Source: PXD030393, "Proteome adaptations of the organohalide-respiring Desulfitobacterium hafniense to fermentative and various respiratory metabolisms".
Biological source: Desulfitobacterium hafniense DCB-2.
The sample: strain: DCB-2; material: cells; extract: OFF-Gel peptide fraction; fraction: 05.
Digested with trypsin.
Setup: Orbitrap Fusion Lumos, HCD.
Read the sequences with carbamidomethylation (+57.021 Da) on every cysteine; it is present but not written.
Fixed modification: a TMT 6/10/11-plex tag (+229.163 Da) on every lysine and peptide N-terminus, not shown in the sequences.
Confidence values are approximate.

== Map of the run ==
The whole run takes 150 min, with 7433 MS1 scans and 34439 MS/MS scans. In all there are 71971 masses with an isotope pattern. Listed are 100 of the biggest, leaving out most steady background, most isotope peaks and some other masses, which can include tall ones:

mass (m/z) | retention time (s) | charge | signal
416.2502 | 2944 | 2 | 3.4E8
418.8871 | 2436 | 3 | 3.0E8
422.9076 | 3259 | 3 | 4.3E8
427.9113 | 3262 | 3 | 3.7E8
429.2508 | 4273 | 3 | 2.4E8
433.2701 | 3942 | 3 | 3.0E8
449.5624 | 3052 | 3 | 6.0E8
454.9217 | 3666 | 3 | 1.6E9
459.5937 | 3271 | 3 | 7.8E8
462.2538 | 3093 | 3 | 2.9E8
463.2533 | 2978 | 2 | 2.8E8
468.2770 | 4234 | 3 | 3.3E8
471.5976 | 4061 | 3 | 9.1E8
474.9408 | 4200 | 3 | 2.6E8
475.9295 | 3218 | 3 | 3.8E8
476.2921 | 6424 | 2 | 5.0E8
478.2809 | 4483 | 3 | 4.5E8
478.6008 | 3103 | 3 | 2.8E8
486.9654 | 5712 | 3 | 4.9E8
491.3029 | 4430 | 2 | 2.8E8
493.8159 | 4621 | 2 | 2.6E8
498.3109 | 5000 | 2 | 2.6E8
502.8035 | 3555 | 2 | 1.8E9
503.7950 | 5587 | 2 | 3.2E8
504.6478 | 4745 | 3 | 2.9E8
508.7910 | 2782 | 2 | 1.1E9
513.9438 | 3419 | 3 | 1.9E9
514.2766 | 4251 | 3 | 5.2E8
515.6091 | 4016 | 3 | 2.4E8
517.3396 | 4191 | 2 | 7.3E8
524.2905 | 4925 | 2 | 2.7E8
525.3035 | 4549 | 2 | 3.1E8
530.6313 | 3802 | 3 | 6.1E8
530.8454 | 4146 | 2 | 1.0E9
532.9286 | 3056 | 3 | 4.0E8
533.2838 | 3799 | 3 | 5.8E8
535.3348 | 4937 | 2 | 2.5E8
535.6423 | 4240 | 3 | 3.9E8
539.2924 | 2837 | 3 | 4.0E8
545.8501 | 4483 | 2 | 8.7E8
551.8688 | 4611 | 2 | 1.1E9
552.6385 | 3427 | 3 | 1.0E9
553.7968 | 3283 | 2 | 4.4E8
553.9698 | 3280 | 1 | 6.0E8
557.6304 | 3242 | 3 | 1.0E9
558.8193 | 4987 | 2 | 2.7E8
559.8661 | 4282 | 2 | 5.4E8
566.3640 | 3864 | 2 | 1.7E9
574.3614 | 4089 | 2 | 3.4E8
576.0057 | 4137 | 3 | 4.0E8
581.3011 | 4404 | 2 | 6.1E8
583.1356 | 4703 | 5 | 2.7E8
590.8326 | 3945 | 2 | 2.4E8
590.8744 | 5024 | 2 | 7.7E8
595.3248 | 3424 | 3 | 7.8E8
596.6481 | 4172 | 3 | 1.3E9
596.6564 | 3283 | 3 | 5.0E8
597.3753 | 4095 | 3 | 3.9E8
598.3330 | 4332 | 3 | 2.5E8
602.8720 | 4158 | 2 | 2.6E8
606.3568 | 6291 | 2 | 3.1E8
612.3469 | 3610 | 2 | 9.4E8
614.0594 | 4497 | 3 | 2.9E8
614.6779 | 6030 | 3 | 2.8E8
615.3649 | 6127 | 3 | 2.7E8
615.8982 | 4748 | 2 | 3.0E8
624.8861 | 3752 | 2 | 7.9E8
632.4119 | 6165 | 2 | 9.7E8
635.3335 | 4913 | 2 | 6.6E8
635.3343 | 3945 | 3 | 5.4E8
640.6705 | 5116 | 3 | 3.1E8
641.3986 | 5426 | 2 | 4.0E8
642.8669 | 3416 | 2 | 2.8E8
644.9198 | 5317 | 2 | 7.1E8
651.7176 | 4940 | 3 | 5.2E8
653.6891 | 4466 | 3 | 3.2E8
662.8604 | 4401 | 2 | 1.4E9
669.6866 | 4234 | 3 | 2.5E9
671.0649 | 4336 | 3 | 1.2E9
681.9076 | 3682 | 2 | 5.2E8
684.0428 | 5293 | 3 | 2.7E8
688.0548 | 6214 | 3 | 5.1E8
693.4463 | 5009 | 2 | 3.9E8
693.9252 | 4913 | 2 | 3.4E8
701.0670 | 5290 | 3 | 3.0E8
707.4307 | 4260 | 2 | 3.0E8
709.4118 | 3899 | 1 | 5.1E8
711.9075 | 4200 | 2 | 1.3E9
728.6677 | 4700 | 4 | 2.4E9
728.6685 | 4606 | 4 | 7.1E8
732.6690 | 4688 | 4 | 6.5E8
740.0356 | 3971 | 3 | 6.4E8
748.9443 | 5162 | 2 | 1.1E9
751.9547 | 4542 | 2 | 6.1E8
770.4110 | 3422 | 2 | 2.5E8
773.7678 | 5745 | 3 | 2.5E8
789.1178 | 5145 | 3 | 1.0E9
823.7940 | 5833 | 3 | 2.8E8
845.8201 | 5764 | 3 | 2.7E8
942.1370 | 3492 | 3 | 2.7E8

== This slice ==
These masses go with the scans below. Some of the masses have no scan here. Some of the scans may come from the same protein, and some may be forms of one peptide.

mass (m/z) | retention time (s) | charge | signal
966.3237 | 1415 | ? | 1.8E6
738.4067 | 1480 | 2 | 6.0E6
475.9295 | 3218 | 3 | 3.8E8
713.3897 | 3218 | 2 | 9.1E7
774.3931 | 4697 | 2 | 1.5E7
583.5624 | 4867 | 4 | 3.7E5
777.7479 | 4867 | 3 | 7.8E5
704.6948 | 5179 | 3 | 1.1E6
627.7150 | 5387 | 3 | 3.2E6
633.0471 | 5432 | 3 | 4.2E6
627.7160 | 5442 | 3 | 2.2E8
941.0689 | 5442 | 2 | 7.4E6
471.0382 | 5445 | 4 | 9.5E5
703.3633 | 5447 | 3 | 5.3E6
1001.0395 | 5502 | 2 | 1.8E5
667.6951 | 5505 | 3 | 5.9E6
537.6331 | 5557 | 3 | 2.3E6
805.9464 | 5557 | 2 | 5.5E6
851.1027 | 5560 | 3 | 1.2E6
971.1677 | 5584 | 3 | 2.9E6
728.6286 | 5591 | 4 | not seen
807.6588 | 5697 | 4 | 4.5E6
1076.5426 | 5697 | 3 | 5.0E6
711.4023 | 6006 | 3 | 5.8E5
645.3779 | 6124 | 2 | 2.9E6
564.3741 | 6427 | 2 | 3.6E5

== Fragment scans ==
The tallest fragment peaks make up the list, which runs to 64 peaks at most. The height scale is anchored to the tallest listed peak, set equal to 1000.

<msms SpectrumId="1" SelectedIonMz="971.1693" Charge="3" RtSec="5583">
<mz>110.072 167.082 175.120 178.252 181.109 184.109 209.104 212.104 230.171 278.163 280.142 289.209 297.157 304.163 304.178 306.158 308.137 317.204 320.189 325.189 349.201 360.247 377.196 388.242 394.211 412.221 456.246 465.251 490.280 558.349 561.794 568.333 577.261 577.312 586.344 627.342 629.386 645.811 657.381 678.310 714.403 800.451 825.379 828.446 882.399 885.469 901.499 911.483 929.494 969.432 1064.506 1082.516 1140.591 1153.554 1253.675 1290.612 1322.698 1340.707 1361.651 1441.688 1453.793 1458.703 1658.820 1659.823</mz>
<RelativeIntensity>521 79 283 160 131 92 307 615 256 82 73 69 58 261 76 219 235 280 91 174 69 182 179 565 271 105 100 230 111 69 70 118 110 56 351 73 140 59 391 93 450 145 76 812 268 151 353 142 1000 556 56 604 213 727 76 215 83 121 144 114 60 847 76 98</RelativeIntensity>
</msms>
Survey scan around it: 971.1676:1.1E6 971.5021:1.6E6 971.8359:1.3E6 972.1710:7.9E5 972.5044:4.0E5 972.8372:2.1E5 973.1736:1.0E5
Peak labels:
| m/z | ion |
|---|---|
| 175.120 | y1 |
| 304.163 | y2 |
| 577.261 | y5 |
| 678.310 | y6 |
| 825.379 | y7 |
| 882.399 | y8 |
| 969.432 | y9 |
| 1082.516 | y10 |
| 1153.554 | y11 |
| 1290.612 | y12 |
| 645.811 | y12 2+ |
| 1361.651 | y13 |
| 1458.703 | y14 |
| 1658.820 | y16 |
| 317.204 | b1 |
| 388.242 | b2 |
| 586.344 | b4 |
| 657.381 | b5 |
| 714.403 | b6 |
| 828.446 | b7 |
| 929.494 | b8 |
| 1140.591 | b10 |
| 1253.675 | b11 |
| 1340.707 | b12 |
| 1453.793 | b13 |
| 1064.506 | y10-H2O |
| 1441.688 | y14-NH3 |
| 568.333 | b4-H2O |
| 911.483 | b8-H2O |
| 1322.698 | b12-H2O |
| 289.209 | a1 |
| 360.247 | a2 |
| 558.349 | a4 |
| 629.386 | a5 |
| 800.451 | a7 |
| 901.499 | a8 |
| 181.109 | AH-CO internal |
| 184.109 | PN-CO internal |
| 209.104 | AH internal |
| 212.104 | PN internal |
| 280.142 | AHA internal |
| 306.158 | PAH internal |
| 325.189 | PNL internal |
| 377.196 | PAHA internal |
| 412.221 | PNLS internal |
| 490.280 | PAHAL internal |
| 577.312 | PAHALS internal |
| 110.072 | H immonium |
| 230.171 | cleaved tag |
| 1659.823 | y16 13C |
Rank 1: SAPTAGNTPNLSLPAHALSGFTGSEER (confidence 0.99)

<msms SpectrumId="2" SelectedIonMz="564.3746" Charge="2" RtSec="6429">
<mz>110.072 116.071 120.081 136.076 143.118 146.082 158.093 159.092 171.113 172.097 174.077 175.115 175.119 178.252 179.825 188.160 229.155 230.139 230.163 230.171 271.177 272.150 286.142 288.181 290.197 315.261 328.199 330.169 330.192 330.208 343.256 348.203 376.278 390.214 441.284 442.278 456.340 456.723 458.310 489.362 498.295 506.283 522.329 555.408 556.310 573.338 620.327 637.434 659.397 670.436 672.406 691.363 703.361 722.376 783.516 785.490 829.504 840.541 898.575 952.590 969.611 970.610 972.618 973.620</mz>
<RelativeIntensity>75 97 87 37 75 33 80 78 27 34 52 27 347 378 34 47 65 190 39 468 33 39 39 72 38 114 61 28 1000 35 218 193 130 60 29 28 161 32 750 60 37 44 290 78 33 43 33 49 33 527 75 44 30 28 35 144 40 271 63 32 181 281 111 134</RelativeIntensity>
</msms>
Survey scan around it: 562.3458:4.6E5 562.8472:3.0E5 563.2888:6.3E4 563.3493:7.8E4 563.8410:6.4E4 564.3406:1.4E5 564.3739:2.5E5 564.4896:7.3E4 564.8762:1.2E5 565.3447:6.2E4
Peak labels:
| m/z | ion |
|---|---|
| 175.119 | y1 |
| 458.310 | y4 |
| 573.338 | y5 |
| 672.406 | y6 |
| 785.490 | y7 |
| 343.256 | b1 |
| 456.340 | b2 |
| 555.408 | b3 |
| 670.436 | b4 |
| 783.516 | b5 |
| 840.541 | b6 |
| 158.093 | y1-NH3 |
| 271.177 | y2-NH3 |
| 328.199 | y3-NH3 |
| 441.284 | y4-NH3 |
| 556.310 | y5-NH3 |
| 315.261 | a1 |
| 286.142 | DLG internal |
| 230.171 | cleaved tag |
Rank 1: ILVDLGIR (confidence 0.99)

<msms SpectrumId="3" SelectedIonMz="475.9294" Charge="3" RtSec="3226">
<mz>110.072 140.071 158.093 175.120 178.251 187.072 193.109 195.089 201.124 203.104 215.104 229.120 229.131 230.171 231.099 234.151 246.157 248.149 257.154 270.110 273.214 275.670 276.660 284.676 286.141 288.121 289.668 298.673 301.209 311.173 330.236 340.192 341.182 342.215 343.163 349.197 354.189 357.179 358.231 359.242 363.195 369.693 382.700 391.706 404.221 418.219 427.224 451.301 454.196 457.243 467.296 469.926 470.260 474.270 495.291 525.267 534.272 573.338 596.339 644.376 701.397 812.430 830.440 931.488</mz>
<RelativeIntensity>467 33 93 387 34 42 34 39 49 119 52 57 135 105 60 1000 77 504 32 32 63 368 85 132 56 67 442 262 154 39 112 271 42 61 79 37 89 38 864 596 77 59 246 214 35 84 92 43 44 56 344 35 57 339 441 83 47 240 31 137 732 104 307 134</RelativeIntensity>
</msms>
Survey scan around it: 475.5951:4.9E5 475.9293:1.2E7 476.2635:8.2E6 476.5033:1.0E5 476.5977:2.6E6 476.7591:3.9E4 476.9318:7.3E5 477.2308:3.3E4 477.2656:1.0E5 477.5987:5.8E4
Peak labels:
| m/z | ion |
|---|---|
| 175.120 | y1 |
| 246.157 | y2 |
| 359.242 | y3 |
| 474.270 | y4 |
| 573.338 | y5 |
| 644.376 | y6 |
| 701.397 | y7 |
| 830.440 | y8 |
| 931.488 | y9 |
| 301.209 | b1 |
| 358.231 | b2 |
| 495.291 | b3 |
| 248.149 | b3 2+ |
| 596.339 | b4 |
| 298.673 | b4 2+ |
| 363.195 | b5 2+ |
| 391.706 | b6 2+ |
| 427.224 | b7 2+ |
| 534.272 | b9 2+ |
| 158.093 | y1-NH3 |
| 229.131 | y2-NH3 |
| 342.215 | y3-NH3 |
| 457.243 | y4-NH3 |
| 812.430 | y8-H2O |
| 289.668 | b4-H2O 2+ |
| 354.189 | b5-H2O 2+ |
| 382.700 | b6-H2O 2+ |
| 418.219 | b7-H2O 2+ |
| 525.267 | b9-H2O 2+ |
| 273.214 | a1 |
| 330.236 | a2 |
| 467.296 | a3 |
| 469.926 | p-H2O 3+ |
| 187.072 | EG internal |
| 195.089 | GH internal |
| 201.124 | DL-CO internal |
| 203.104 | TE-CO internal |
| 215.104 | VD internal |
| 229.120 | DL internal |
| 231.099 | TE internal |
| 270.110 | TEG-H2O internal |
| 286.141 | AVD internal |
| 288.121 | TEG internal |
| 343.163 | GAVD internal |
| 357.179 | EGAV internal |
| 110.072 | H immonium |
| 230.171 | cleaved tag |
| 470.260 | p-H2O 3+ 13C |
Rank 1: AGHTEGAVDLAR (confidence 0.99)

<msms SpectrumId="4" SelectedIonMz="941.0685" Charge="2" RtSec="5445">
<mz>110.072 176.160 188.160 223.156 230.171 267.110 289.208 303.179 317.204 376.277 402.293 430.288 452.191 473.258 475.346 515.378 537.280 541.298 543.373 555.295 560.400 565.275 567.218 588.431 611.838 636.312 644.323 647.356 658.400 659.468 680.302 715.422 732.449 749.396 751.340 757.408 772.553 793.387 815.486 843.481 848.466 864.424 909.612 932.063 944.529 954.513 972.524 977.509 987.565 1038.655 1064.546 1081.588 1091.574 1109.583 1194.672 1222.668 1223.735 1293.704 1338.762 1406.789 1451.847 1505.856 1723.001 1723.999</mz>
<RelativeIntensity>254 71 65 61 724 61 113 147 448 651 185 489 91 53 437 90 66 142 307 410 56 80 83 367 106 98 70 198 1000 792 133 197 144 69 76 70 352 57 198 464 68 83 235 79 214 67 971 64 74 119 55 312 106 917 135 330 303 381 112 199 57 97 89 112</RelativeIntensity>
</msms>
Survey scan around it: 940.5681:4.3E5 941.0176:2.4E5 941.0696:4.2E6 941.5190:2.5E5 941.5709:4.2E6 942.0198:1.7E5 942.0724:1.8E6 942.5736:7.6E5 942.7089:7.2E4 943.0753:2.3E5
Peak labels:
| m/z | ion |
|---|---|
| 376.277 | y1 |
| 475.346 | y2 |
| 588.431 | y3 |
| 659.468 | y4 |
| 772.553 | y5 |
| 909.612 | y6 |
| 1038.655 | y7 |
| 1223.735 | y9 |
| 1338.762 | y10 |
| 1451.847 | y11 |
| 317.204 | b1 |
| 430.288 | b2 |
| 543.373 | b3 |
| 658.400 | b4 |
| 715.422 | b5 |
| 843.481 | b6 |
| 972.524 | b7 |
| 1109.583 | b8 |
| 555.295 | b8 2+ |
| 1222.668 | b9 |
| 611.838 | b9 2+ |
| 1293.704 | b10 |
| 647.356 | b10 2+ |
| 1406.789 | b11 |
| 1505.856 | b12 |
| 954.513 | b7-H2O |
| 1091.574 | b8-H2O |
| 289.208 | a1 |
| 402.293 | a2 |
| 515.378 | a3 |
| 815.486 | a6 |
| 944.529 | a7 |
| 1081.588 | a8 |
| 1194.672 | a9 |
| 932.063 | p-H2O 2+ |
| 267.110 | EH internal |
| 452.191 | GQEH internal |
| 110.072 | H immonium |
| 230.171 | cleaved tag |
Rank 1: SLLDGQEHIALVK (confidence 0.99)

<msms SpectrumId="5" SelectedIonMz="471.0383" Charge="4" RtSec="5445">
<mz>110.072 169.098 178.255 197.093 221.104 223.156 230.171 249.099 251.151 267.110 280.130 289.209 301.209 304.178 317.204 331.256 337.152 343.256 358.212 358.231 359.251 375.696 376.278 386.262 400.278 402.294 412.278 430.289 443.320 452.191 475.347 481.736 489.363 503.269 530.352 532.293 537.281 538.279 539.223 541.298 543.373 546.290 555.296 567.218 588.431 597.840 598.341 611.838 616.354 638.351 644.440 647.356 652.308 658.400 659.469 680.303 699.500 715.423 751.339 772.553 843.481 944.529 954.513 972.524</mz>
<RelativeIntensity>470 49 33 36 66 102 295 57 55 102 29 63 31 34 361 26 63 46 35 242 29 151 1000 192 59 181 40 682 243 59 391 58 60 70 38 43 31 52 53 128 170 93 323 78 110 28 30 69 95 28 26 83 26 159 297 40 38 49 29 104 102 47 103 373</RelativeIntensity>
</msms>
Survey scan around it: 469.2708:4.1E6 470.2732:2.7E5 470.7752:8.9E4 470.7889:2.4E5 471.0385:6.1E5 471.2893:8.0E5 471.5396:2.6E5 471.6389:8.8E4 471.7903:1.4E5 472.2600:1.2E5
Same neutral mass as scan 4, at another charge and at about the same time. Shared peaks include that scan's b8 2+, b9 2+, b10 2+, y1, y2, y3, y4 and y5.
Peak labels:
| m/z | ion |
|---|---|
| 376.278 | y1 |
| 475.347 | y2 |
| 588.431 | y3 |
| 659.469 | y4 |
| 772.553 | y5 |
| 317.204 | b1 |
| 430.289 | b2 |
| 543.373 | b3 |
| 658.400 | b4 |
| 715.423 | b5 |
| 843.481 | b6 |
| 972.524 | b7 |
| 555.296 | b8 2+ |
| 611.838 | b9 2+ |
| 647.356 | b10 2+ |
| 359.251 | y1-NH3 |
| 412.278 | b2-H2O |
| 954.513 | b7-H2O |
| 546.290 | b8-H2O 2+ |
| 638.351 | b10-H2O 2+ |
| 289.209 | a1 |
| 402.294 | a2 |
| 944.529 | a7 |
| 223.156 | HI-CO internal |
| 249.099 | EH-H2O internal |
| 251.151 | HI internal |
| 267.110 | EH internal |
| 452.191 | GQEH internal |
| 110.072 | H immonium |
| 230.171 | cleaved tag |
Rank 1: SLLDGQEHIALVK (confidence 0.99)

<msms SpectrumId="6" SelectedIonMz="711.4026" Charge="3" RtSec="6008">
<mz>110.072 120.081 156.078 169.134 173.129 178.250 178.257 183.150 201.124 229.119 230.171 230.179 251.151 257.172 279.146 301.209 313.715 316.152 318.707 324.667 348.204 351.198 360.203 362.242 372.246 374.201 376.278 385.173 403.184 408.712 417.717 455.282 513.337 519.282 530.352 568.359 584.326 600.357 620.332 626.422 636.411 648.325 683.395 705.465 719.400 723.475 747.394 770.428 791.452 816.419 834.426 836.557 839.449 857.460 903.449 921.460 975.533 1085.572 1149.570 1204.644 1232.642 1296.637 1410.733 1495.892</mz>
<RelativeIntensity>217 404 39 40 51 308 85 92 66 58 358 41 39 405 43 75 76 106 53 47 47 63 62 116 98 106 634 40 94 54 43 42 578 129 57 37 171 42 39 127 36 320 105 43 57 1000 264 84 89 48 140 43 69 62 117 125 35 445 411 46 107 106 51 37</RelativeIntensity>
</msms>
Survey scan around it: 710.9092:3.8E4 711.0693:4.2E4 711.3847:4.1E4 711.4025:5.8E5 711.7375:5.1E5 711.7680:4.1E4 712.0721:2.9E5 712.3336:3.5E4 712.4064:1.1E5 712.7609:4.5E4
Peak labels:
| m/z | ion |
|---|---|
| 376.278 | y1 |
| 513.337 | y2 |
| 257.172 | y2 2+ |
| 626.422 | y3 |
| 313.715 | y3 2+ |
| 723.475 | y4 |
| 362.242 | y4 2+ |
| 836.557 | y5 |
| 301.209 | b1 |
| 372.246 | b2 |
| 519.282 | b3 |
| 648.325 | b4 |
| 747.394 | b5 |
| 834.426 | b6 |
| 921.460 | b7 |
| 1149.570 | b9 |
| 1296.637 | b10 |
| 705.465 | y4-H2O |
| 455.282 | b3-CH4SO |
| 584.326 | b4-CH4SO |
| 683.395 | b5-CH4SO |
| 770.428 | b6-CH4SO |
| 816.419 | b6-H2O |
| 857.460 | b7-CH4SO |
| 903.449 | b7-H2O |
| 1085.572 | b9-CH4SO |
| 1232.642 | b10-CH4SO |
| 620.332 | a4 |
| 719.400 | a5 |
| 173.129 | SL-CO internal |
| 201.124 | SL internal |
| 229.119 | Q(+0.98)V internal |
| 251.151 | LH internal |
| 316.152 | Q(+0.98)VS internal |
| 348.204 | PLH internal |
| 403.184 | Q(+0.98)VSS internal |
| 110.072 | H immonium |
| 120.081 | F immonium |
| 230.171 | cleaved tag |
Rank 1: AAM(+15.99)Q(+0.98)VSSLDFIPLHK (confidence 0.99)

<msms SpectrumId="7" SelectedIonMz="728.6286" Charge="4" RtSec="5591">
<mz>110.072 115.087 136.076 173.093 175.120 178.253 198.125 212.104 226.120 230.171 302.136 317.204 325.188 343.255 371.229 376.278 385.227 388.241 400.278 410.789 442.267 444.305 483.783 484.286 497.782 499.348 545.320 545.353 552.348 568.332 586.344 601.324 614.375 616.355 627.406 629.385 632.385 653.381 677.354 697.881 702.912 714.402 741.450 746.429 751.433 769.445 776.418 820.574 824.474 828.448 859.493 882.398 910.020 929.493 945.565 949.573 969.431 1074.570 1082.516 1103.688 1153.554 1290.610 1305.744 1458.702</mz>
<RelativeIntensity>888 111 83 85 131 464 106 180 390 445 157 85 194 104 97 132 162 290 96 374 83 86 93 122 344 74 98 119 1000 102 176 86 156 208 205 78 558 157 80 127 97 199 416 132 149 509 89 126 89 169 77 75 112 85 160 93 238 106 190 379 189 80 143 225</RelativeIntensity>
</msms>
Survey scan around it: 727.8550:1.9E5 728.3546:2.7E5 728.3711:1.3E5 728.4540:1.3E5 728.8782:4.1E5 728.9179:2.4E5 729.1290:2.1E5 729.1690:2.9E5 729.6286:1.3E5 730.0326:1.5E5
Same neutral mass as scan 1, at another charge and at about the same time. Recurring here: scan 1's b8, y1, y8, y9, y10, y11, y12 and y14.
Peak labels:
| m/z | ion |
|---|---|
| 175.120 | y1 |
| 882.398 | y8 |
| 969.431 | y9 |
| 1082.516 | y10 |
| 1153.554 | y11 |
| 1290.610 | y12 |
| 1458.702 | y14 |
| 317.204 | b1 |
| 388.241 | b2 |
| 586.344 | b4 |
| 714.402 | b6 |
| 828.448 | b7 |
| 929.493 | b8 |
| 568.332 | b4-H2O |
| 325.188 | PNL internal |
| 110.072 | H immonium |
| 230.171 | cleaved tag |
Rank 1: SAPTAGNTPNLSLPAHALSGFTGSEER (confidence 0.99)

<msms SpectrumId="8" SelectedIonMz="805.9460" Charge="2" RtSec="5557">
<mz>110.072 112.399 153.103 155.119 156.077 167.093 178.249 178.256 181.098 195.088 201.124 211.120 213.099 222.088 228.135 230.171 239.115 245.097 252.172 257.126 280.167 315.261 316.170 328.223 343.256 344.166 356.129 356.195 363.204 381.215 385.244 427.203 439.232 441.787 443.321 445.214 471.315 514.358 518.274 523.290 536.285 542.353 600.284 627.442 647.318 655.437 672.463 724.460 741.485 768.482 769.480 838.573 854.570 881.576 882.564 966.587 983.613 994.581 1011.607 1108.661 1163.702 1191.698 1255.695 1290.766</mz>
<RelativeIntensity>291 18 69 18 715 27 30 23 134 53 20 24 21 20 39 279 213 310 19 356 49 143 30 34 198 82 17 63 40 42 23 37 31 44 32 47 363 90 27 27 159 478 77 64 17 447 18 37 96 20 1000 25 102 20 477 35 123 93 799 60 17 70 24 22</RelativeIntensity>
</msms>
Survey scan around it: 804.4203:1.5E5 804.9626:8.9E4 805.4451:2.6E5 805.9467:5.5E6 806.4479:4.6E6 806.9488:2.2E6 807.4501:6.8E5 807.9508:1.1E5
Peak labels:
| m/z | ion |
|---|---|
| 156.077 | y1 |
| 257.126 | y2 |
| 356.195 | y3 |
| 600.284 | y5 |
| 343.256 | b1 |
| 471.315 | b2 |
| 542.353 | b3 |
| 655.437 | b4 |
| 769.480 | b5 |
| 882.564 | b6 |
| 1011.607 | b7 |
| 1108.661 | b8 |
| 1255.695 | b9 |
| 239.115 | y2-H2O |
| 439.232 | y4-CH4SO |
| 536.285 | y5-CH4SO |
| 994.581 | b7-NH3 |
| 1191.698 | b9-CH4SO |
| 1290.766 | b10-CH4SO |
| 315.261 | a1 |
| 443.321 | a2 |
| 514.358 | a3 |
| 627.442 | a4 |
| 741.485 | a5 |
| 854.570 | a6 |
| 983.613 | a7 |
| 201.124 | VT internal |
| 228.135 | LN internal |
| 245.097 | PM(+15.99) internal |
| 344.166 | PM(+15.99)V internal |
| 445.214 | PM(+15.99)VT internal |
| 110.072 | H immonium |
| 230.171 | cleaved tag |
Rank 1: IQALNLEPM(+15.99)VTH (confidence 0.98)

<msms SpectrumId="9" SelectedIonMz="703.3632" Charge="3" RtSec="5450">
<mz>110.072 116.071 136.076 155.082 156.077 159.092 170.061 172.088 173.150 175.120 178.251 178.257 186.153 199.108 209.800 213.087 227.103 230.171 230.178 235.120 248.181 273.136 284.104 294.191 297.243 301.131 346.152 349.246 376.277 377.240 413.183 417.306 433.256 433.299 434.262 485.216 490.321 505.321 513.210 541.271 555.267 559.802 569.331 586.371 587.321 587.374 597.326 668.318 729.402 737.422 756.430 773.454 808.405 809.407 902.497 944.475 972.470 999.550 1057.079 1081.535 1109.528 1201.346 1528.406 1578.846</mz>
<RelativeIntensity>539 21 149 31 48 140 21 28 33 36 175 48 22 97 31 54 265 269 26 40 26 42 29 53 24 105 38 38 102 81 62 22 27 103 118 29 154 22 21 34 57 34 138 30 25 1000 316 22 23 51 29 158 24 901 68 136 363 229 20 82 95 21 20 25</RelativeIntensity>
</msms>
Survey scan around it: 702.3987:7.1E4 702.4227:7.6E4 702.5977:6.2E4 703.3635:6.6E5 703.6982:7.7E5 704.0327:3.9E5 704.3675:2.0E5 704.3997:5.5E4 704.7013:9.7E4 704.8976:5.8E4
Peak labels:
| m/z | ion |
|---|---|
| 376.277 | y1 |
| 433.299 | y2 |
| 490.321 | y3 |
| 587.374 | y4 |
| 294.191 | y4 2+ |
| 773.454 | y5 |
| 902.497 | y6 |
| 999.550 | y7 |
| 377.240 | b1 |
| 434.262 | b2 |
| 597.326 | b3 |
| 809.407 | b5 |
| 972.470 | b6 |
| 1109.528 | b7 |
| 555.267 | b7 2+ |
| 668.318 | b9 2+ |
| 756.430 | y5-NH3 |
| 559.802 | y8-H2O 2+ |
| 349.246 | a1 |
| 569.331 | a3 |
| 944.475 | a6 |
| 1081.535 | a7 |
| 155.082 | PG internal |
| 199.108 | PE-CO internal |
| 213.087 | PD internal |
| 227.103 | PE internal |
| 235.120 | HP internal |
| 273.136 | YH-CO internal |
| 301.131 | YH internal |
| 413.183 | PEW internal |
| 513.210 | PDYH internal |
| 110.072 | H immonium |
| 136.076 | Y immonium |
| 159.092 | W immonium |
| 230.171 | cleaved tag |
Rank 1: FGYPDYHPEWPGGK (confidence 0.99)

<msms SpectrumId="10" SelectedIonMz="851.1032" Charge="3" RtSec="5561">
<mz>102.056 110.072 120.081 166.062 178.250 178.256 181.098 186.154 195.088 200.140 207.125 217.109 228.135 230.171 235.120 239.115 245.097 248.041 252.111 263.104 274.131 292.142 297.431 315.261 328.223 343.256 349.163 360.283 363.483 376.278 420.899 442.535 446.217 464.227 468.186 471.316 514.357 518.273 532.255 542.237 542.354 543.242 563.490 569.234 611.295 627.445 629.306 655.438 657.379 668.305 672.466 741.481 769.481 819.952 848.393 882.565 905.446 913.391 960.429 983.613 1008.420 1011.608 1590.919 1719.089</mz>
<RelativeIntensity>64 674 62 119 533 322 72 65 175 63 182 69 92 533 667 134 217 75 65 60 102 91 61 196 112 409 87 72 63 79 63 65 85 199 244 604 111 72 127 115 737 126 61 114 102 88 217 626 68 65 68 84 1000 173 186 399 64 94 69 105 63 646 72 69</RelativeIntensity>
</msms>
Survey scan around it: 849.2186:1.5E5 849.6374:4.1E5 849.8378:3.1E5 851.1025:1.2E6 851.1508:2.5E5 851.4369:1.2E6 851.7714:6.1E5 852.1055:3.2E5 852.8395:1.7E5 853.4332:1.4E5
Compared with scan 8, this peptide measures about 940.41 Da heavier. The peaks in common include that scan's b1, b2, b3, b4, b5, b6 and b7.
Peak labels:
| m/z | ion |
|---|---|
| 532.255 | y5 |
| 629.306 | y6 |
| 343.256 | b1 |
| 471.316 | b2 |
| 542.354 | b3 |
| 655.438 | b4 |
| 769.481 | b5 |
| 882.565 | b6 |
| 1011.608 | b7 |
| 611.295 | y6-H2O |
| 315.261 | a1 |
| 514.357 | a3 |
| 627.445 | a4 |
| 983.613 | a7 |
| 195.088 | HG internal |
| 200.140 | LN-CO internal |
| 207.125 | PH-CO internal |
| 228.135 | LN internal |
| 235.120 | PH internal |
| 239.115 | TH internal |
| 245.097 | PM(+15.99) internal |
| 252.111 | HN internal |
| 292.142 | PHG internal |
| 464.227 | PHGTA internal |
| 468.186 | HNTD internal |
| 102.056 | E immonium |
| 110.072 | H immonium |
| 120.081 | F immonium |
| 230.171 | cleaved tag |
Rank 1: IQALNLEPM(+15.99)VTHNTDPHGTAF (confidence 0.80); alternatively IQALNLEPMVTH(+15.99)NTDPHGTAF (confidence 0.05)

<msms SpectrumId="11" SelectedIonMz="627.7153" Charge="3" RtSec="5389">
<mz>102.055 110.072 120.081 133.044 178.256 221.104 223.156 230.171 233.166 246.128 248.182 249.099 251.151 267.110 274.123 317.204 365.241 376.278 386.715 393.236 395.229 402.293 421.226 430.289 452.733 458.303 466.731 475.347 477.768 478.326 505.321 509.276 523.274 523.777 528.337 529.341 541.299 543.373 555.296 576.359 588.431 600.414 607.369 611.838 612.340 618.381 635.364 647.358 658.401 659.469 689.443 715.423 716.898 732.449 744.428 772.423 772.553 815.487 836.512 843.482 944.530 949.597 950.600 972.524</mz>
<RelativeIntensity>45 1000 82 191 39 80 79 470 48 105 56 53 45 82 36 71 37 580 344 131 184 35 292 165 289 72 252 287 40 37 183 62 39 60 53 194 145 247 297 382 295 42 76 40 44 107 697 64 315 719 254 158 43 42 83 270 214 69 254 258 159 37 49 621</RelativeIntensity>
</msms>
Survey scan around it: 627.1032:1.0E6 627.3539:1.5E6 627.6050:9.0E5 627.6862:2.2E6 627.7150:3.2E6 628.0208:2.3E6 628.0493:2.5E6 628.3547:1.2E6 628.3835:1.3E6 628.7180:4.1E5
The same neutral mass as scan 5, at another charge. The peaks in common include that scan's b8 2+, b9 2+, b10 2+, y1, y2, y3, y4 and y5.
Peak labels:
| m/z | ion |
|---|---|
| 376.278 | y1 |
| 475.347 | y2 |
| 588.431 | y3 |
| 659.469 | y4 |
| 772.553 | y5 |
| 317.204 | b1 |
| 430.289 | b2 |
| 543.373 | b3 |
| 658.401 | b4 |
| 715.423 | b5 |
| 843.482 | b6 |
| 972.524 | b7 |
| 555.296 | b8 2+ |
| 611.838 | b9 2+ |
| 647.358 | b10 2+ |
| 744.428 | b12-H2O 2+ |
| 402.293 | a2 |
| 815.487 | a6 |
| 944.530 | a7 |
| 223.156 | HI-CO internal |
| 249.099 | EH-H2O internal |
| 251.151 | HI internal |
| 267.110 | EH internal |
| 102.055 | E immonium |
| 110.072 | H immonium |
| 230.171 | cleaved tag |
| 612.340 | b9 2+ 13C |
Rank 1: SLLDGQEHIALVK (confidence 0.99)

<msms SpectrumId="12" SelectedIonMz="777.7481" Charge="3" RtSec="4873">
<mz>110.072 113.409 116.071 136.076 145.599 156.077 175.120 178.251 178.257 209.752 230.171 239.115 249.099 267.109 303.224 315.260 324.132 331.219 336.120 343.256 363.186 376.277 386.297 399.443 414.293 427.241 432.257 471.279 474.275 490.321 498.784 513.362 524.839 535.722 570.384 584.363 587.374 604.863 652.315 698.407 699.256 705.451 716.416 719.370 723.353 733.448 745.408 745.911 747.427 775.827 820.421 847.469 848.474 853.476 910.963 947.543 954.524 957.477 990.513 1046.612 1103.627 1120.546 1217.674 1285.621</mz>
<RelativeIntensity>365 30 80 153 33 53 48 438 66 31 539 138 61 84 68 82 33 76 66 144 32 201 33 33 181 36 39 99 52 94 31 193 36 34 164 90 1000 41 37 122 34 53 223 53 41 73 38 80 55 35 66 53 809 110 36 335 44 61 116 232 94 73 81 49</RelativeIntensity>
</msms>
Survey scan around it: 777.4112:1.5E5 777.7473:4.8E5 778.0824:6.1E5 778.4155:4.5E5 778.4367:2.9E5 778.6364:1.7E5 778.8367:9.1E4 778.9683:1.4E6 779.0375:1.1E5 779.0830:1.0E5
Peak labels:
| m/z | ion |
|---|---|
| 376.277 | y1 |
| 490.321 | y2 |
| 587.374 | y3 |
| 716.416 | y4 |
| 853.476 | y5 |
| 427.241 | y5 2+ |
| 954.524 | y6 |
| 1285.621 | y9 |
| 343.256 | b1 |
| 414.293 | b2 |
| 513.362 | b3 |
| 570.384 | b4 |
| 733.448 | b5 |
| 848.474 | b6 |
| 947.543 | b7 |
| 1046.612 | b8 |
| 1103.627 | b9 |
| 1217.674 | b10 |
| 698.407 | y4-H2O |
| 315.260 | a1 |
| 386.297 | a2 |
| 705.451 | a5 |
| 239.115 | TH internal |
| 249.099 | HE-H2O internal |
| 267.109 | HE internal |
| 336.120 | GYD internal |
| 110.072 | H immonium |
| 136.076 | Y immonium |
| 230.171 | cleaved tag |
Rank 1: LAVGYDVVGNCTHEPNK (confidence 0.99)

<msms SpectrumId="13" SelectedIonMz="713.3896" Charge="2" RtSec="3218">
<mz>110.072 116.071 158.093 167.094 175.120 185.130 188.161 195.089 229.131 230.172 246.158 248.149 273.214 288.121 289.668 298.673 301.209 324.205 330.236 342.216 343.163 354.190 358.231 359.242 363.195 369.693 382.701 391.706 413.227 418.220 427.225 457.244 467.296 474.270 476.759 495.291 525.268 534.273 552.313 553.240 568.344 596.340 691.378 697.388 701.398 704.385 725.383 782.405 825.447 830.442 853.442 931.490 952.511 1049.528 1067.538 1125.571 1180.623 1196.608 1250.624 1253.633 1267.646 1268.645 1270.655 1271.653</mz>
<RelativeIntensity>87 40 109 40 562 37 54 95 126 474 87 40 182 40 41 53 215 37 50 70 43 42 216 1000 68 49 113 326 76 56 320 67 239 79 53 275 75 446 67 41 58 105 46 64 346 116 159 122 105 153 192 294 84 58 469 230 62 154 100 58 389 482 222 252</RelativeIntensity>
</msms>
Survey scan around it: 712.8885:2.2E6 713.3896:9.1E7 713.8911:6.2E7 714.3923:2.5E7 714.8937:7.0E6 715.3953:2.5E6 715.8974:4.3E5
Same neutral mass as scan 3, at another charge and at about the same time. Recurring here: that scan's b9 2+, y1, y2, y3, y4, y7, y8 and y9.
Peak labels:
| m/z | ion |
|---|---|
| 175.120 | y1 |
| 246.158 | y2 |
| 359.242 | y3 |
| 474.270 | y4 |
| 701.398 | y7 |
| 830.442 | y8 |
| 931.490 | y9 |
| 1125.571 | y11 |
| 301.209 | b1 |
| 358.231 | b2 |
| 495.291 | b3 |
| 596.340 | b4 |
| 725.383 | b5 |
| 782.405 | b6 |
| 391.706 | b6 2+ |
| 853.442 | b7 |
| 427.225 | b7 2+ |
| 952.511 | b8 |
| 476.759 | b8 2+ |
| 1067.538 | b9 |
| 534.273 | b9 2+ |
| 1180.623 | b10 |
| 158.093 | y1-NH3 |
| 229.131 | y2-NH3 |
| 342.216 | y3-NH3 |
| 457.244 | y4-NH3 |
| 382.701 | b6-H2O 2+ |
| 418.220 | b7-H2O 2+ |
| 1049.528 | b9-H2O |
| 525.268 | b9-H2O 2+ |
| 273.214 | a1 |
| 330.236 | a2 |
| 467.296 | a3 |
| 568.344 | a4 |
| 697.388 | a5 |
| 825.447 | a7 |
| 704.385 | p-H2O 2+ |
| 167.094 | GH-CO internal |
| 185.130 | LA internal |
| 195.089 | GH internal |
| 288.121 | TEG internal |
| 343.163 | GAVD internal |
| 110.072 | H immonium |
| 230.172 | cleaved tag |
Rank 1: AGHTEGAVDLAR (confidence 0.99)

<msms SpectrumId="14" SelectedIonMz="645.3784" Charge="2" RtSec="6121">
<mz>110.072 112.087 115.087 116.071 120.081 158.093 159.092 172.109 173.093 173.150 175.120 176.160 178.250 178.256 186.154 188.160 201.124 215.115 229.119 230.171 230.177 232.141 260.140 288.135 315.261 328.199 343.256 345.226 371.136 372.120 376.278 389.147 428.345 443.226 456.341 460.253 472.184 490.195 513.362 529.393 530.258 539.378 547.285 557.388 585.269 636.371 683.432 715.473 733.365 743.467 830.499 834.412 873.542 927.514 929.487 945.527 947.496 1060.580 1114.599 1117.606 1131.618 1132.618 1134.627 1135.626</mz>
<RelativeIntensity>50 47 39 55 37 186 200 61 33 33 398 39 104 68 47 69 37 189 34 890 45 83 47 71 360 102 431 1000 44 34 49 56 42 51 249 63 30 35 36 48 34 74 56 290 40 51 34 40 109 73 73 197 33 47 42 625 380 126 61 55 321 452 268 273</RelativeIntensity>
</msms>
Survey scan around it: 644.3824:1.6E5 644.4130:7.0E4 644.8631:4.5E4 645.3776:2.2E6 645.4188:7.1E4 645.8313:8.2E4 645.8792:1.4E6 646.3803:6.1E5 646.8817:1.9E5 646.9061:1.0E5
Peak labels:
| m/z | ion |
|---|---|
| 175.120 | y1 |
| 232.141 | y2 |
| 345.226 | y3 |
| 460.253 | y4 |
| 547.285 | y5 |
| 733.365 | y6 |
| 834.412 | y7 |
| 947.496 | y8 |
| 343.256 | b1 |
| 456.341 | b2 |
| 557.388 | b3 |
| 743.467 | b4 |
| 830.499 | b5 |
| 945.527 | b6 |
| 158.093 | y1-NH3 |
| 215.115 | y2-NH3 |
| 328.199 | y3-NH3 |
| 443.226 | y4-NH3 |
| 530.258 | y5-NH3 |
| 929.487 | y8-H2O |
| 539.378 | b3-H2O |
| 927.514 | b6-H2O |
| 315.261 | a1 |
| 428.345 | a2 |
| 529.393 | a3 |
| 715.473 | a4 |
| 636.371 | p-H2O 2+ |
| 201.124 | DL-CO internal |
| 229.119 | DL internal |
| 260.140 | TW-CO internal |
| 288.135 | TW internal |
| 371.136 | WSD-H2O internal |
| 389.147 | WSD internal |
| 490.195 | TWSD internal |
| 112.087 | R-NH3 immonium |
| 159.092 | W immonium |
| 230.171 | cleaved tag |
Rank 1: ILTWSDLGR (confidence 0.99)

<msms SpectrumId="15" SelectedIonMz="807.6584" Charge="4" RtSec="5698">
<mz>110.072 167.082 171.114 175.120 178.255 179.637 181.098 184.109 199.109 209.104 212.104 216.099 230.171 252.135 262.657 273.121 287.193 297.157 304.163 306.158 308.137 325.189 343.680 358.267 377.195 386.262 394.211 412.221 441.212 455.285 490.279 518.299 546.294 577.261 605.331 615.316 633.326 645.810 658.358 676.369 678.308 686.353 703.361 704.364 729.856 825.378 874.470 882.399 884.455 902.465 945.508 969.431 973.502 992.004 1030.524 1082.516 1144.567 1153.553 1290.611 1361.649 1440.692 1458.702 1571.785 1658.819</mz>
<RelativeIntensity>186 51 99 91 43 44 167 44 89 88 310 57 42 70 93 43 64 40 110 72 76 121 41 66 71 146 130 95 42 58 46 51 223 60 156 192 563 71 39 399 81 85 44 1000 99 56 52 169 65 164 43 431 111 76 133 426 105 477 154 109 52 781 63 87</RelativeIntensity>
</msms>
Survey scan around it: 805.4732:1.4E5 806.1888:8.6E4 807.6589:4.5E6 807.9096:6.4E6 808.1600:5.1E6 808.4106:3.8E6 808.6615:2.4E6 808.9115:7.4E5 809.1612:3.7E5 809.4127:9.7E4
Relative to scan 1, the neutral mass is about 316.12 Da heavier. The peaks in common include that scan's y9, y10, y11, y12, y12 2+, y13, y14 and y16. Shifted by that mass: that scan's b1 to 633.326 (b4 here), b2 to 704.364 (b5 here), b4 to 902.465 (b7 here), b5 to 973.502 (b8 here), b6 to 1030.524 (b9 here).
Peak labels:
| m/z | ion |
|---|---|
| 175.120 | y1 |
| 304.163 | y2 |
| 577.261 | y5 |
| 678.308 | y6 |
| 825.378 | y7 |
| 882.399 | y8 |
| 969.431 | y9 |
| 1082.516 | y10 |
| 1153.553 | y11 |
| 1290.611 | y12 |
| 645.810 | y12 2+ |
| 1361.649 | y13 |
| 1458.702 | y14 |
| 729.856 | y14 2+ |
| 1571.785 | y15 |
| 1658.819 | y16 |
| 992.004 | y19 2+ |
| 287.193 | b1 |
| 386.262 | b2 |
| 546.294 | b3 |
| 633.326 | b4 |
| 704.364 | b5 |
| 902.465 | b7 |
| 973.502 | b8 |
| 1030.524 | b9 |
| 1144.567 | b10 |
| 1440.692 | y14-H2O |
| 615.316 | b4-H2O |
| 686.353 | b5-H2O |
| 884.455 | b7-H2O |
| 358.267 | a2 |
| 518.299 | a3 |
| 605.331 | a4 |
| 676.369 | a5 |
| 874.470 | a7 |
| 945.508 | a8 |
| 171.114 | PT-CO internal |
| 181.098 | PT-H2O internal |
| 184.109 | PN-CO internal |
| 199.109 | PT internal |
| 209.104 | AH internal |
| 212.104 | PN internal |
| 216.099 | NT internal |
| 273.121 | GNT internal |
| 306.158 | PAH internal |
| 325.189 | PNL internal |
| 377.195 | PAHA internal |
| 412.221 | PNLS internal |
| 441.212 | PTAGN internal |
| 490.279 | PAHAL internal |
| 110.072 | H immonium |
| 230.171 | cleaved tag |
Rank 1: GVCSAPTAGNTPNLSLPAHALSGFTGSEER (confidence 0.99)

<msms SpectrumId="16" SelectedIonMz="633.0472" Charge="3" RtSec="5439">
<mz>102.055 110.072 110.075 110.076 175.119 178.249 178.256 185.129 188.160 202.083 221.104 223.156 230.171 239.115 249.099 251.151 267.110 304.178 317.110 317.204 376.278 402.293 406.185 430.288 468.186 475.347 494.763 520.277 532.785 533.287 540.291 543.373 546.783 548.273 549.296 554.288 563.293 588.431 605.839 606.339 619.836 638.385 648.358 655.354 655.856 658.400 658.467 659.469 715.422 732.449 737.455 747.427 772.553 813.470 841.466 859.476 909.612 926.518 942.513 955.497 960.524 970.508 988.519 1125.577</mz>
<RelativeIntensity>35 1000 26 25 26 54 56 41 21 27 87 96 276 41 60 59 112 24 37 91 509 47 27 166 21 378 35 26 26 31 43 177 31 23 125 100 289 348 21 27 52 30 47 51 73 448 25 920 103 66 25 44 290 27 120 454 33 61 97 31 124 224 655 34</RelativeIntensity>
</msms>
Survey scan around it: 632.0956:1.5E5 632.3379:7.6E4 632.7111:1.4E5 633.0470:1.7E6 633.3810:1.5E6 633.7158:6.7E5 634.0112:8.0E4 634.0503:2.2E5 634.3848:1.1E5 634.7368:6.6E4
Peak labels: nothing assigned
Rank 1: no confident match

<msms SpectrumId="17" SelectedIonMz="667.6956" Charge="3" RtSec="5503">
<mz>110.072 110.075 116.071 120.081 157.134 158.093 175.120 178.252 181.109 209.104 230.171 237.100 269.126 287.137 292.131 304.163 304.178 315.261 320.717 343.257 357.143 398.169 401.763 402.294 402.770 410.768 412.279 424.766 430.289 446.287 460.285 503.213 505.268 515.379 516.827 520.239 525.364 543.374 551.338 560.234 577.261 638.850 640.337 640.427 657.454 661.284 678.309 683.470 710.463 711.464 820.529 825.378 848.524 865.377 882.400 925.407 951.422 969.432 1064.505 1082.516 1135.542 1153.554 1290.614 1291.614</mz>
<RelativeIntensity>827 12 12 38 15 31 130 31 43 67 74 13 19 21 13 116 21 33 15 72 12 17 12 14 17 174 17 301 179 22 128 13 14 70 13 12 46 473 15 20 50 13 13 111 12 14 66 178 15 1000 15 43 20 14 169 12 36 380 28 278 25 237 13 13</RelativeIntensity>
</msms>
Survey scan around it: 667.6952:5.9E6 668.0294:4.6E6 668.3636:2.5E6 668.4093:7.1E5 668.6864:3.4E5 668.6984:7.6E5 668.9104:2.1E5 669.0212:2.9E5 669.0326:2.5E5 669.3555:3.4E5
Against scan 7, the neutral mass is about 910.42 Da lighter. Shared peaks include scan 7's y1, y8, y9, y10, y11 and y12.
Peak labels:
| m/z | ion |
|---|---|
| 175.120 | y1 |
| 304.163 | y2 |
| 520.239 | y4 |
| 577.261 | y5 |
| 678.309 | y6 |
| 825.378 | y7 |
| 882.400 | y8 |
| 969.432 | y9 |
| 1082.516 | y10 |
| 1153.554 | y11 |
| 1290.614 | y12 |
| 343.257 | b1 |
| 430.289 | b2 |
| 543.374 | b3 |
| 640.427 | b4 |
| 711.464 | b5 |
| 848.524 | b6 |
| 424.766 | b6 2+ |
| 460.285 | b7 2+ |
| 516.827 | b8 2+ |
| 158.093 | y1-NH3 |
| 287.137 | y2-NH3 |
| 503.213 | y4-NH3 |
| 560.234 | y5-NH3 |
| 661.284 | y6-NH3 |
| 865.377 | y8-NH3 |
| 951.422 | y9-H2O |
| 1064.505 | y10-H2O |
| 1135.542 | y11-H2O |
| 412.279 | b2-H2O |
| 525.364 | b3-H2O |
| 551.338 | b9-H2O 2+ |
| 315.261 | a1 |
| 402.294 | a2 |
| 515.379 | a3 |
| 683.470 | a5 |
| 820.529 | a6 |
| 181.109 | AH-CO internal |
| 209.104 | AH internal |
| 292.131 | SGF internal |
| 110.072 | H immonium |
| 120.081 | F immonium |
| 230.171 | cleaved tag |
| 1291.614 | y12 13C |
Rank 1: LSLPAHALSGFTGSEER (confidence 0.99)

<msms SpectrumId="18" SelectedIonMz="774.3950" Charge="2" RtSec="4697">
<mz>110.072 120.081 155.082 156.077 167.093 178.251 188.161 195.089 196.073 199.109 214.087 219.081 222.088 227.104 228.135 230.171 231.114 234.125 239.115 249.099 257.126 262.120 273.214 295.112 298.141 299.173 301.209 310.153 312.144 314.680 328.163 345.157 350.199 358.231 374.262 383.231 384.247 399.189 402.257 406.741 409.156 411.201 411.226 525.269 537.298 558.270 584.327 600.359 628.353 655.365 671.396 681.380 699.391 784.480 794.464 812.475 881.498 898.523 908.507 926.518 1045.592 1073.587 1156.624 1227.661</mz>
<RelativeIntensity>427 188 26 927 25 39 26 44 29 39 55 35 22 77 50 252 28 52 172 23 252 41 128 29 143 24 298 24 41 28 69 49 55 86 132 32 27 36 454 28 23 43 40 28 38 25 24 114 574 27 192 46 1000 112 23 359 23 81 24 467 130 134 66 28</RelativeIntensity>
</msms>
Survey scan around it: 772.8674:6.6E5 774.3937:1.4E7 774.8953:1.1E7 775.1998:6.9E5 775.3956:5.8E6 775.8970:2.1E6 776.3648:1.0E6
Peak labels:
| m/z | ion |
|---|---|
| 156.077 | y1 |
| 257.126 | y2 |
| 328.163 | y3 |
| 301.209 | b1 |
| 402.257 | b2 |
| 628.353 | b4 |
| 699.391 | b5 |
| 812.475 | b6 |
| 926.518 | b7 |
| 1073.587 | b8 |
| 239.115 | y2-H2O |
| 310.153 | y3-H2O |
| 411.201 | y4-CH4SO |
| 558.270 | y5-CH4SO |
| 384.247 | b2-H2O |
| 681.380 | b5-H2O |
| 794.464 | b6-H2O |
| 908.507 | b7-H2O |
| 1156.624 | b9-CH4SO |
| 1227.661 | b10-CH4SO |
| 273.214 | a1 |
| 374.262 | a2 |
| 600.359 | a4 |
| 671.396 | a5 |
| 784.480 | a6 |
| 898.523 | a7 |
| 1045.592 | a8 |
| 199.109 | TP internal |
| 219.081 | M(+15.99)A internal |
| 227.104 | PE internal |
| 228.135 | IN internal |
| 234.125 | NF-CO internal |
| 262.120 | NF internal |
| 295.112 | FM(+15.99) internal |
| 298.141 | PEA internal |
| 299.173 | AIN internal |
| 399.189 | TPEA internal |
| 409.156 | NFM(+15.99) internal |
| 411.226 | PEAI internal |
| 525.269 | PEAIN internal |
| 110.072 | H immonium |
| 120.081 | F immonium |
| 230.171 | cleaved tag |
Rank 1: ATPEAINFM(+15.99)ATH (confidence 0.99)

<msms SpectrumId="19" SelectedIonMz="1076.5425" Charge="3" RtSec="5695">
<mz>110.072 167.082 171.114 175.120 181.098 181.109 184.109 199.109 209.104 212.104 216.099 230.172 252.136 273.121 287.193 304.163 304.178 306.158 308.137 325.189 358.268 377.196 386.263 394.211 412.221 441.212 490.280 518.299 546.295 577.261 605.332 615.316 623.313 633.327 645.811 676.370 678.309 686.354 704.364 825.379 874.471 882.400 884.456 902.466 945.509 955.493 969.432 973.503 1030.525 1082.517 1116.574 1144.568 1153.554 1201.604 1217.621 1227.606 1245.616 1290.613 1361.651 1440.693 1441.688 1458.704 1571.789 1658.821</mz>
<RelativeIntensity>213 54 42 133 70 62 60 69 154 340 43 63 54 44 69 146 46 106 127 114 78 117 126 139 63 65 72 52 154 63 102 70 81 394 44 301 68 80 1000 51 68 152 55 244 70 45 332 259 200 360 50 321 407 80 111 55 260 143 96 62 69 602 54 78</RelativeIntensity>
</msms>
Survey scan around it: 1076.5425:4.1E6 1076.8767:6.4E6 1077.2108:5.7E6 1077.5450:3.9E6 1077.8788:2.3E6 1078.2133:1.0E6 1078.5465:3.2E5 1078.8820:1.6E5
The same neutral mass as scan 15, in a different charge state and at about the same time. Shared peaks include that scan's y10, y11, y12, y12 2+, y13, y14, y15 and y16.
Peak labels:
| m/z | ion |
|---|---|
| 175.120 | y1 |
| 304.163 | y2 |
| 577.261 | y5 |
| 678.309 | y6 |
| 825.379 | y7 |
| 882.400 | y8 |
| 969.432 | y9 |
| 1082.517 | y10 |
| 1153.554 | y11 |
| 1290.613 | y12 |
| 645.811 | y12 2+ |
| 1361.651 | y13 |
| 1458.704 | y14 |
| 1571.789 | y15 |
| 1658.821 | y16 |
| 287.193 | b1 |
| 386.263 | b2 |
| 546.295 | b3 |
| 633.327 | b4 |
| 704.364 | b5 |
| 902.466 | b7 |
| 973.503 | b8 |
| 1030.525 | b9 |
| 1144.568 | b10 |
| 1245.616 | b11 |
| 1440.693 | y14-H2O |
| 1441.688 | y14-NH3 |
| 615.316 | b4-H2O |
| 686.354 | b5-H2O |
| 884.456 | b7-H2O |
| 955.493 | b8-H2O |
| 1227.606 | b11-H2O |
| 358.268 | a2 |
| 518.299 | a3 |
| 605.332 | a4 |
| 676.370 | a5 |
| 874.471 | a7 |
| 945.509 | a8 |
| 1116.574 | a10 |
| 1217.621 | a11 |
| 171.114 | PT-CO internal |
| 181.098 | PT-H2O internal |
| 181.109 | AH-CO internal |
| 184.109 | PN-CO internal |
| 199.109 | PT internal |
| 209.104 | AH internal |
| 212.104 | PN internal |
| 216.099 | NT internal |
| 273.121 | GNT internal |
| 306.158 | PAH internal |
| 325.189 | PNL internal |
| 377.196 | PAHA internal |
| 412.221 | PNLS internal |
| 441.212 | PTAGN internal |
| 490.280 | PAHAL internal |
| 110.072 | H immonium |
| 230.172 | cleaved tag |
Rank 1: GVCSAPTAGNTPNLSLPAHALSGFTGSEER (confidence 0.99)

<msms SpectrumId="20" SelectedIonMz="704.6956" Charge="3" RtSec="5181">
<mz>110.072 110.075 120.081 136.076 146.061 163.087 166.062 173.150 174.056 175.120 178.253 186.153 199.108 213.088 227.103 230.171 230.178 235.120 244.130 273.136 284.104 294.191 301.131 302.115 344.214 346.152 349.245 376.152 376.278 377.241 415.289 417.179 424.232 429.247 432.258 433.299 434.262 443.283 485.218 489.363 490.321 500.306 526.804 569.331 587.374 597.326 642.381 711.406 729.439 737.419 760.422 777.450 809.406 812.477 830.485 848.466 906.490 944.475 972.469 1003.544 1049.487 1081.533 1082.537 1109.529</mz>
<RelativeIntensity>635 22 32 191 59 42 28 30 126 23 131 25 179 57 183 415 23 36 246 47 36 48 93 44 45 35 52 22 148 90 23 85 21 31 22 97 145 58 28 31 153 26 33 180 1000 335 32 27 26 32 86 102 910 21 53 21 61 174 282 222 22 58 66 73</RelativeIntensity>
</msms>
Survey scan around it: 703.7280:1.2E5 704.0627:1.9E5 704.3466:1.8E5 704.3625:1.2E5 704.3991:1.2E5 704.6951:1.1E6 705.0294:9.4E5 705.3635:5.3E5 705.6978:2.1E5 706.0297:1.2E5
Relative to scan 9, the neutral mass is about 4.00 Da heavier. Shared peaks include that scan's b5, b6, b7, y1, y2, y3, y4 and y4 2+. Shifted by that mass: that scan's y5 to 777.450, y6 to 906.490, y7 to 1003.544.
Peak labels:
| m/z | ion |
|---|---|
| 376.278 | y1 |
| 433.299 | y2 |
| 490.321 | y3 |
| 587.374 | y4 |
| 294.191 | y4 2+ |
| 777.450 | y5 |
| 906.490 | y6 |
| 1003.544 | y7 |
| 377.241 | b1 |
| 434.262 | b2 |
| 597.326 | b3 |
| 809.406 | b5 |
| 972.469 | b6 |
| 1109.529 | b7 |
| 415.289 | y2-H2O |
| 760.422 | y5-NH3 |
| 349.245 | a1 |
| 569.331 | a3 |
| 944.475 | a6 |
| 1081.533 | a7 |
| 199.108 | PE-CO internal |
| 213.088 | PD internal |
| 227.103 | PE internal |
| 235.120 | HP internal |
| 273.136 | YH-CO internal |
| 301.131 | YH internal |
| 376.152 | YPD internal |
| 417.179 | PEW(+3.99) internal |
| 110.072 | H immonium |
| 120.081 | F immonium |
| 136.076 | Y immonium |
| 230.171 | cleaved tag |
| 1082.537 | a7 13C |
Rank 1: FGYPDYHPEW(+3.99)PGGK (confidence 0.90)

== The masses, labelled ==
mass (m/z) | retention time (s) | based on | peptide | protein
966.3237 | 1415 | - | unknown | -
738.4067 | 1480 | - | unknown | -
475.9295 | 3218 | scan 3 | AGHTEGAVDLAR | ribBA
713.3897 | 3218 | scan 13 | AGHTEGAVDLAR | ribBA
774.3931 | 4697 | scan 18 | ATPEAINFM(+15.99)ATH | ribBA
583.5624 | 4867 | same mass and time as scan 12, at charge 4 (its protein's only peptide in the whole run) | LAVGYDVVGNCTHEPNK | Radical SAM domain protein (B8FR51) (rests on one peptide)
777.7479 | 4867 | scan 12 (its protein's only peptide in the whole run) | LAVGYDVVGNCTHEPNK | Radical SAM domain protein (B8FR51) (rests on one peptide)
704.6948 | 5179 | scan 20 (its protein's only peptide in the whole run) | FGYPDYHPEW(+3.99)PGGK | Fumarate reductase/succinate dehydrogenase flavoprotein domain protein (B8FWV5) (rests on one peptide)
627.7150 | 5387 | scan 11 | SLLDGQEHIALVK | ribBA
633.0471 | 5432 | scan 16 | unknown | -
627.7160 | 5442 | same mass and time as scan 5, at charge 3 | SLLDGQEHIALVK | ribBA
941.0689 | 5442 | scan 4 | SLLDGQEHIALVK | ribBA
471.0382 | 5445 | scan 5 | SLLDGQEHIALVK | ribBA
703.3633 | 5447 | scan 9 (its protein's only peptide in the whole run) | FGYPDYHPEWPGGK | Fumarate reductase/succinate dehydrogenase flavoprotein domain protein (B8FWV5) (rests on one peptide)
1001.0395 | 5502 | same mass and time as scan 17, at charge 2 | LSLPAHALSGFTGSEER | DNA binding domain protein, excisionase family (B8FWR4)
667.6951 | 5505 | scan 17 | LSLPAHALSGFTGSEER | DNA binding domain protein, excisionase family (B8FWR4)
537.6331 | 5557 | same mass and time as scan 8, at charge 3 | IQALNLEPM(+15.99)VTH | ribBA
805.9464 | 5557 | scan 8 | IQALNLEPM(+15.99)VTH | ribBA
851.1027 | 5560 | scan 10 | IQALNLEPM(+15.99)VTHNTDPHGTAF (site uncertain) | ribBA
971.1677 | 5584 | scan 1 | SAPTAGNTPNLSLPAHALSGFTGSEER | DNA binding domain protein, excisionase family (B8FWR4)
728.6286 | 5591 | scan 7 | SAPTAGNTPNLSLPAHALSGFTGSEER | DNA binding domain protein, excisionase family (B8FWR4)
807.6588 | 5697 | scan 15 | GVCSAPTAGNTPNLSLPAHALSGFTGSEER | DNA binding domain protein, excisionase family (B8FWR4)
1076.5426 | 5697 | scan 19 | GVCSAPTAGNTPNLSLPAHALSGFTGSEER | DNA binding domain protein, excisionase family (B8FWR4)
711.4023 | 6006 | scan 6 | AAM(+15.99)Q(+0.98)VSSLDFIPLHK | DNA binding domain protein, excisionase family (B8FWR4)
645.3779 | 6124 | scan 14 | ILTWSDLGR | DNA binding domain protein, excisionase family (B8FWR4)
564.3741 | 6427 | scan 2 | ILVDLGIR | ribBA

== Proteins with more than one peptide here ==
- Scans 1, 6, 7, 14, 15, 17 and 19: 5 peptides of DNA binding domain protein, excisionase family (Dhaf_4561, B8FWR4). These scans cover residues 56-85, 199-207 and 270-284 of its 335 residues.
- Scans 2, 3, 4, 5, 8, 10, 11, 13 and 18: 6 peptides of Riboflavin biosynthesis protein RibBA (ribBA, B8FXB5). These scans cover residues 42-53, 67-87, 142-153, 229-241 and 340-347 of its 402 residues.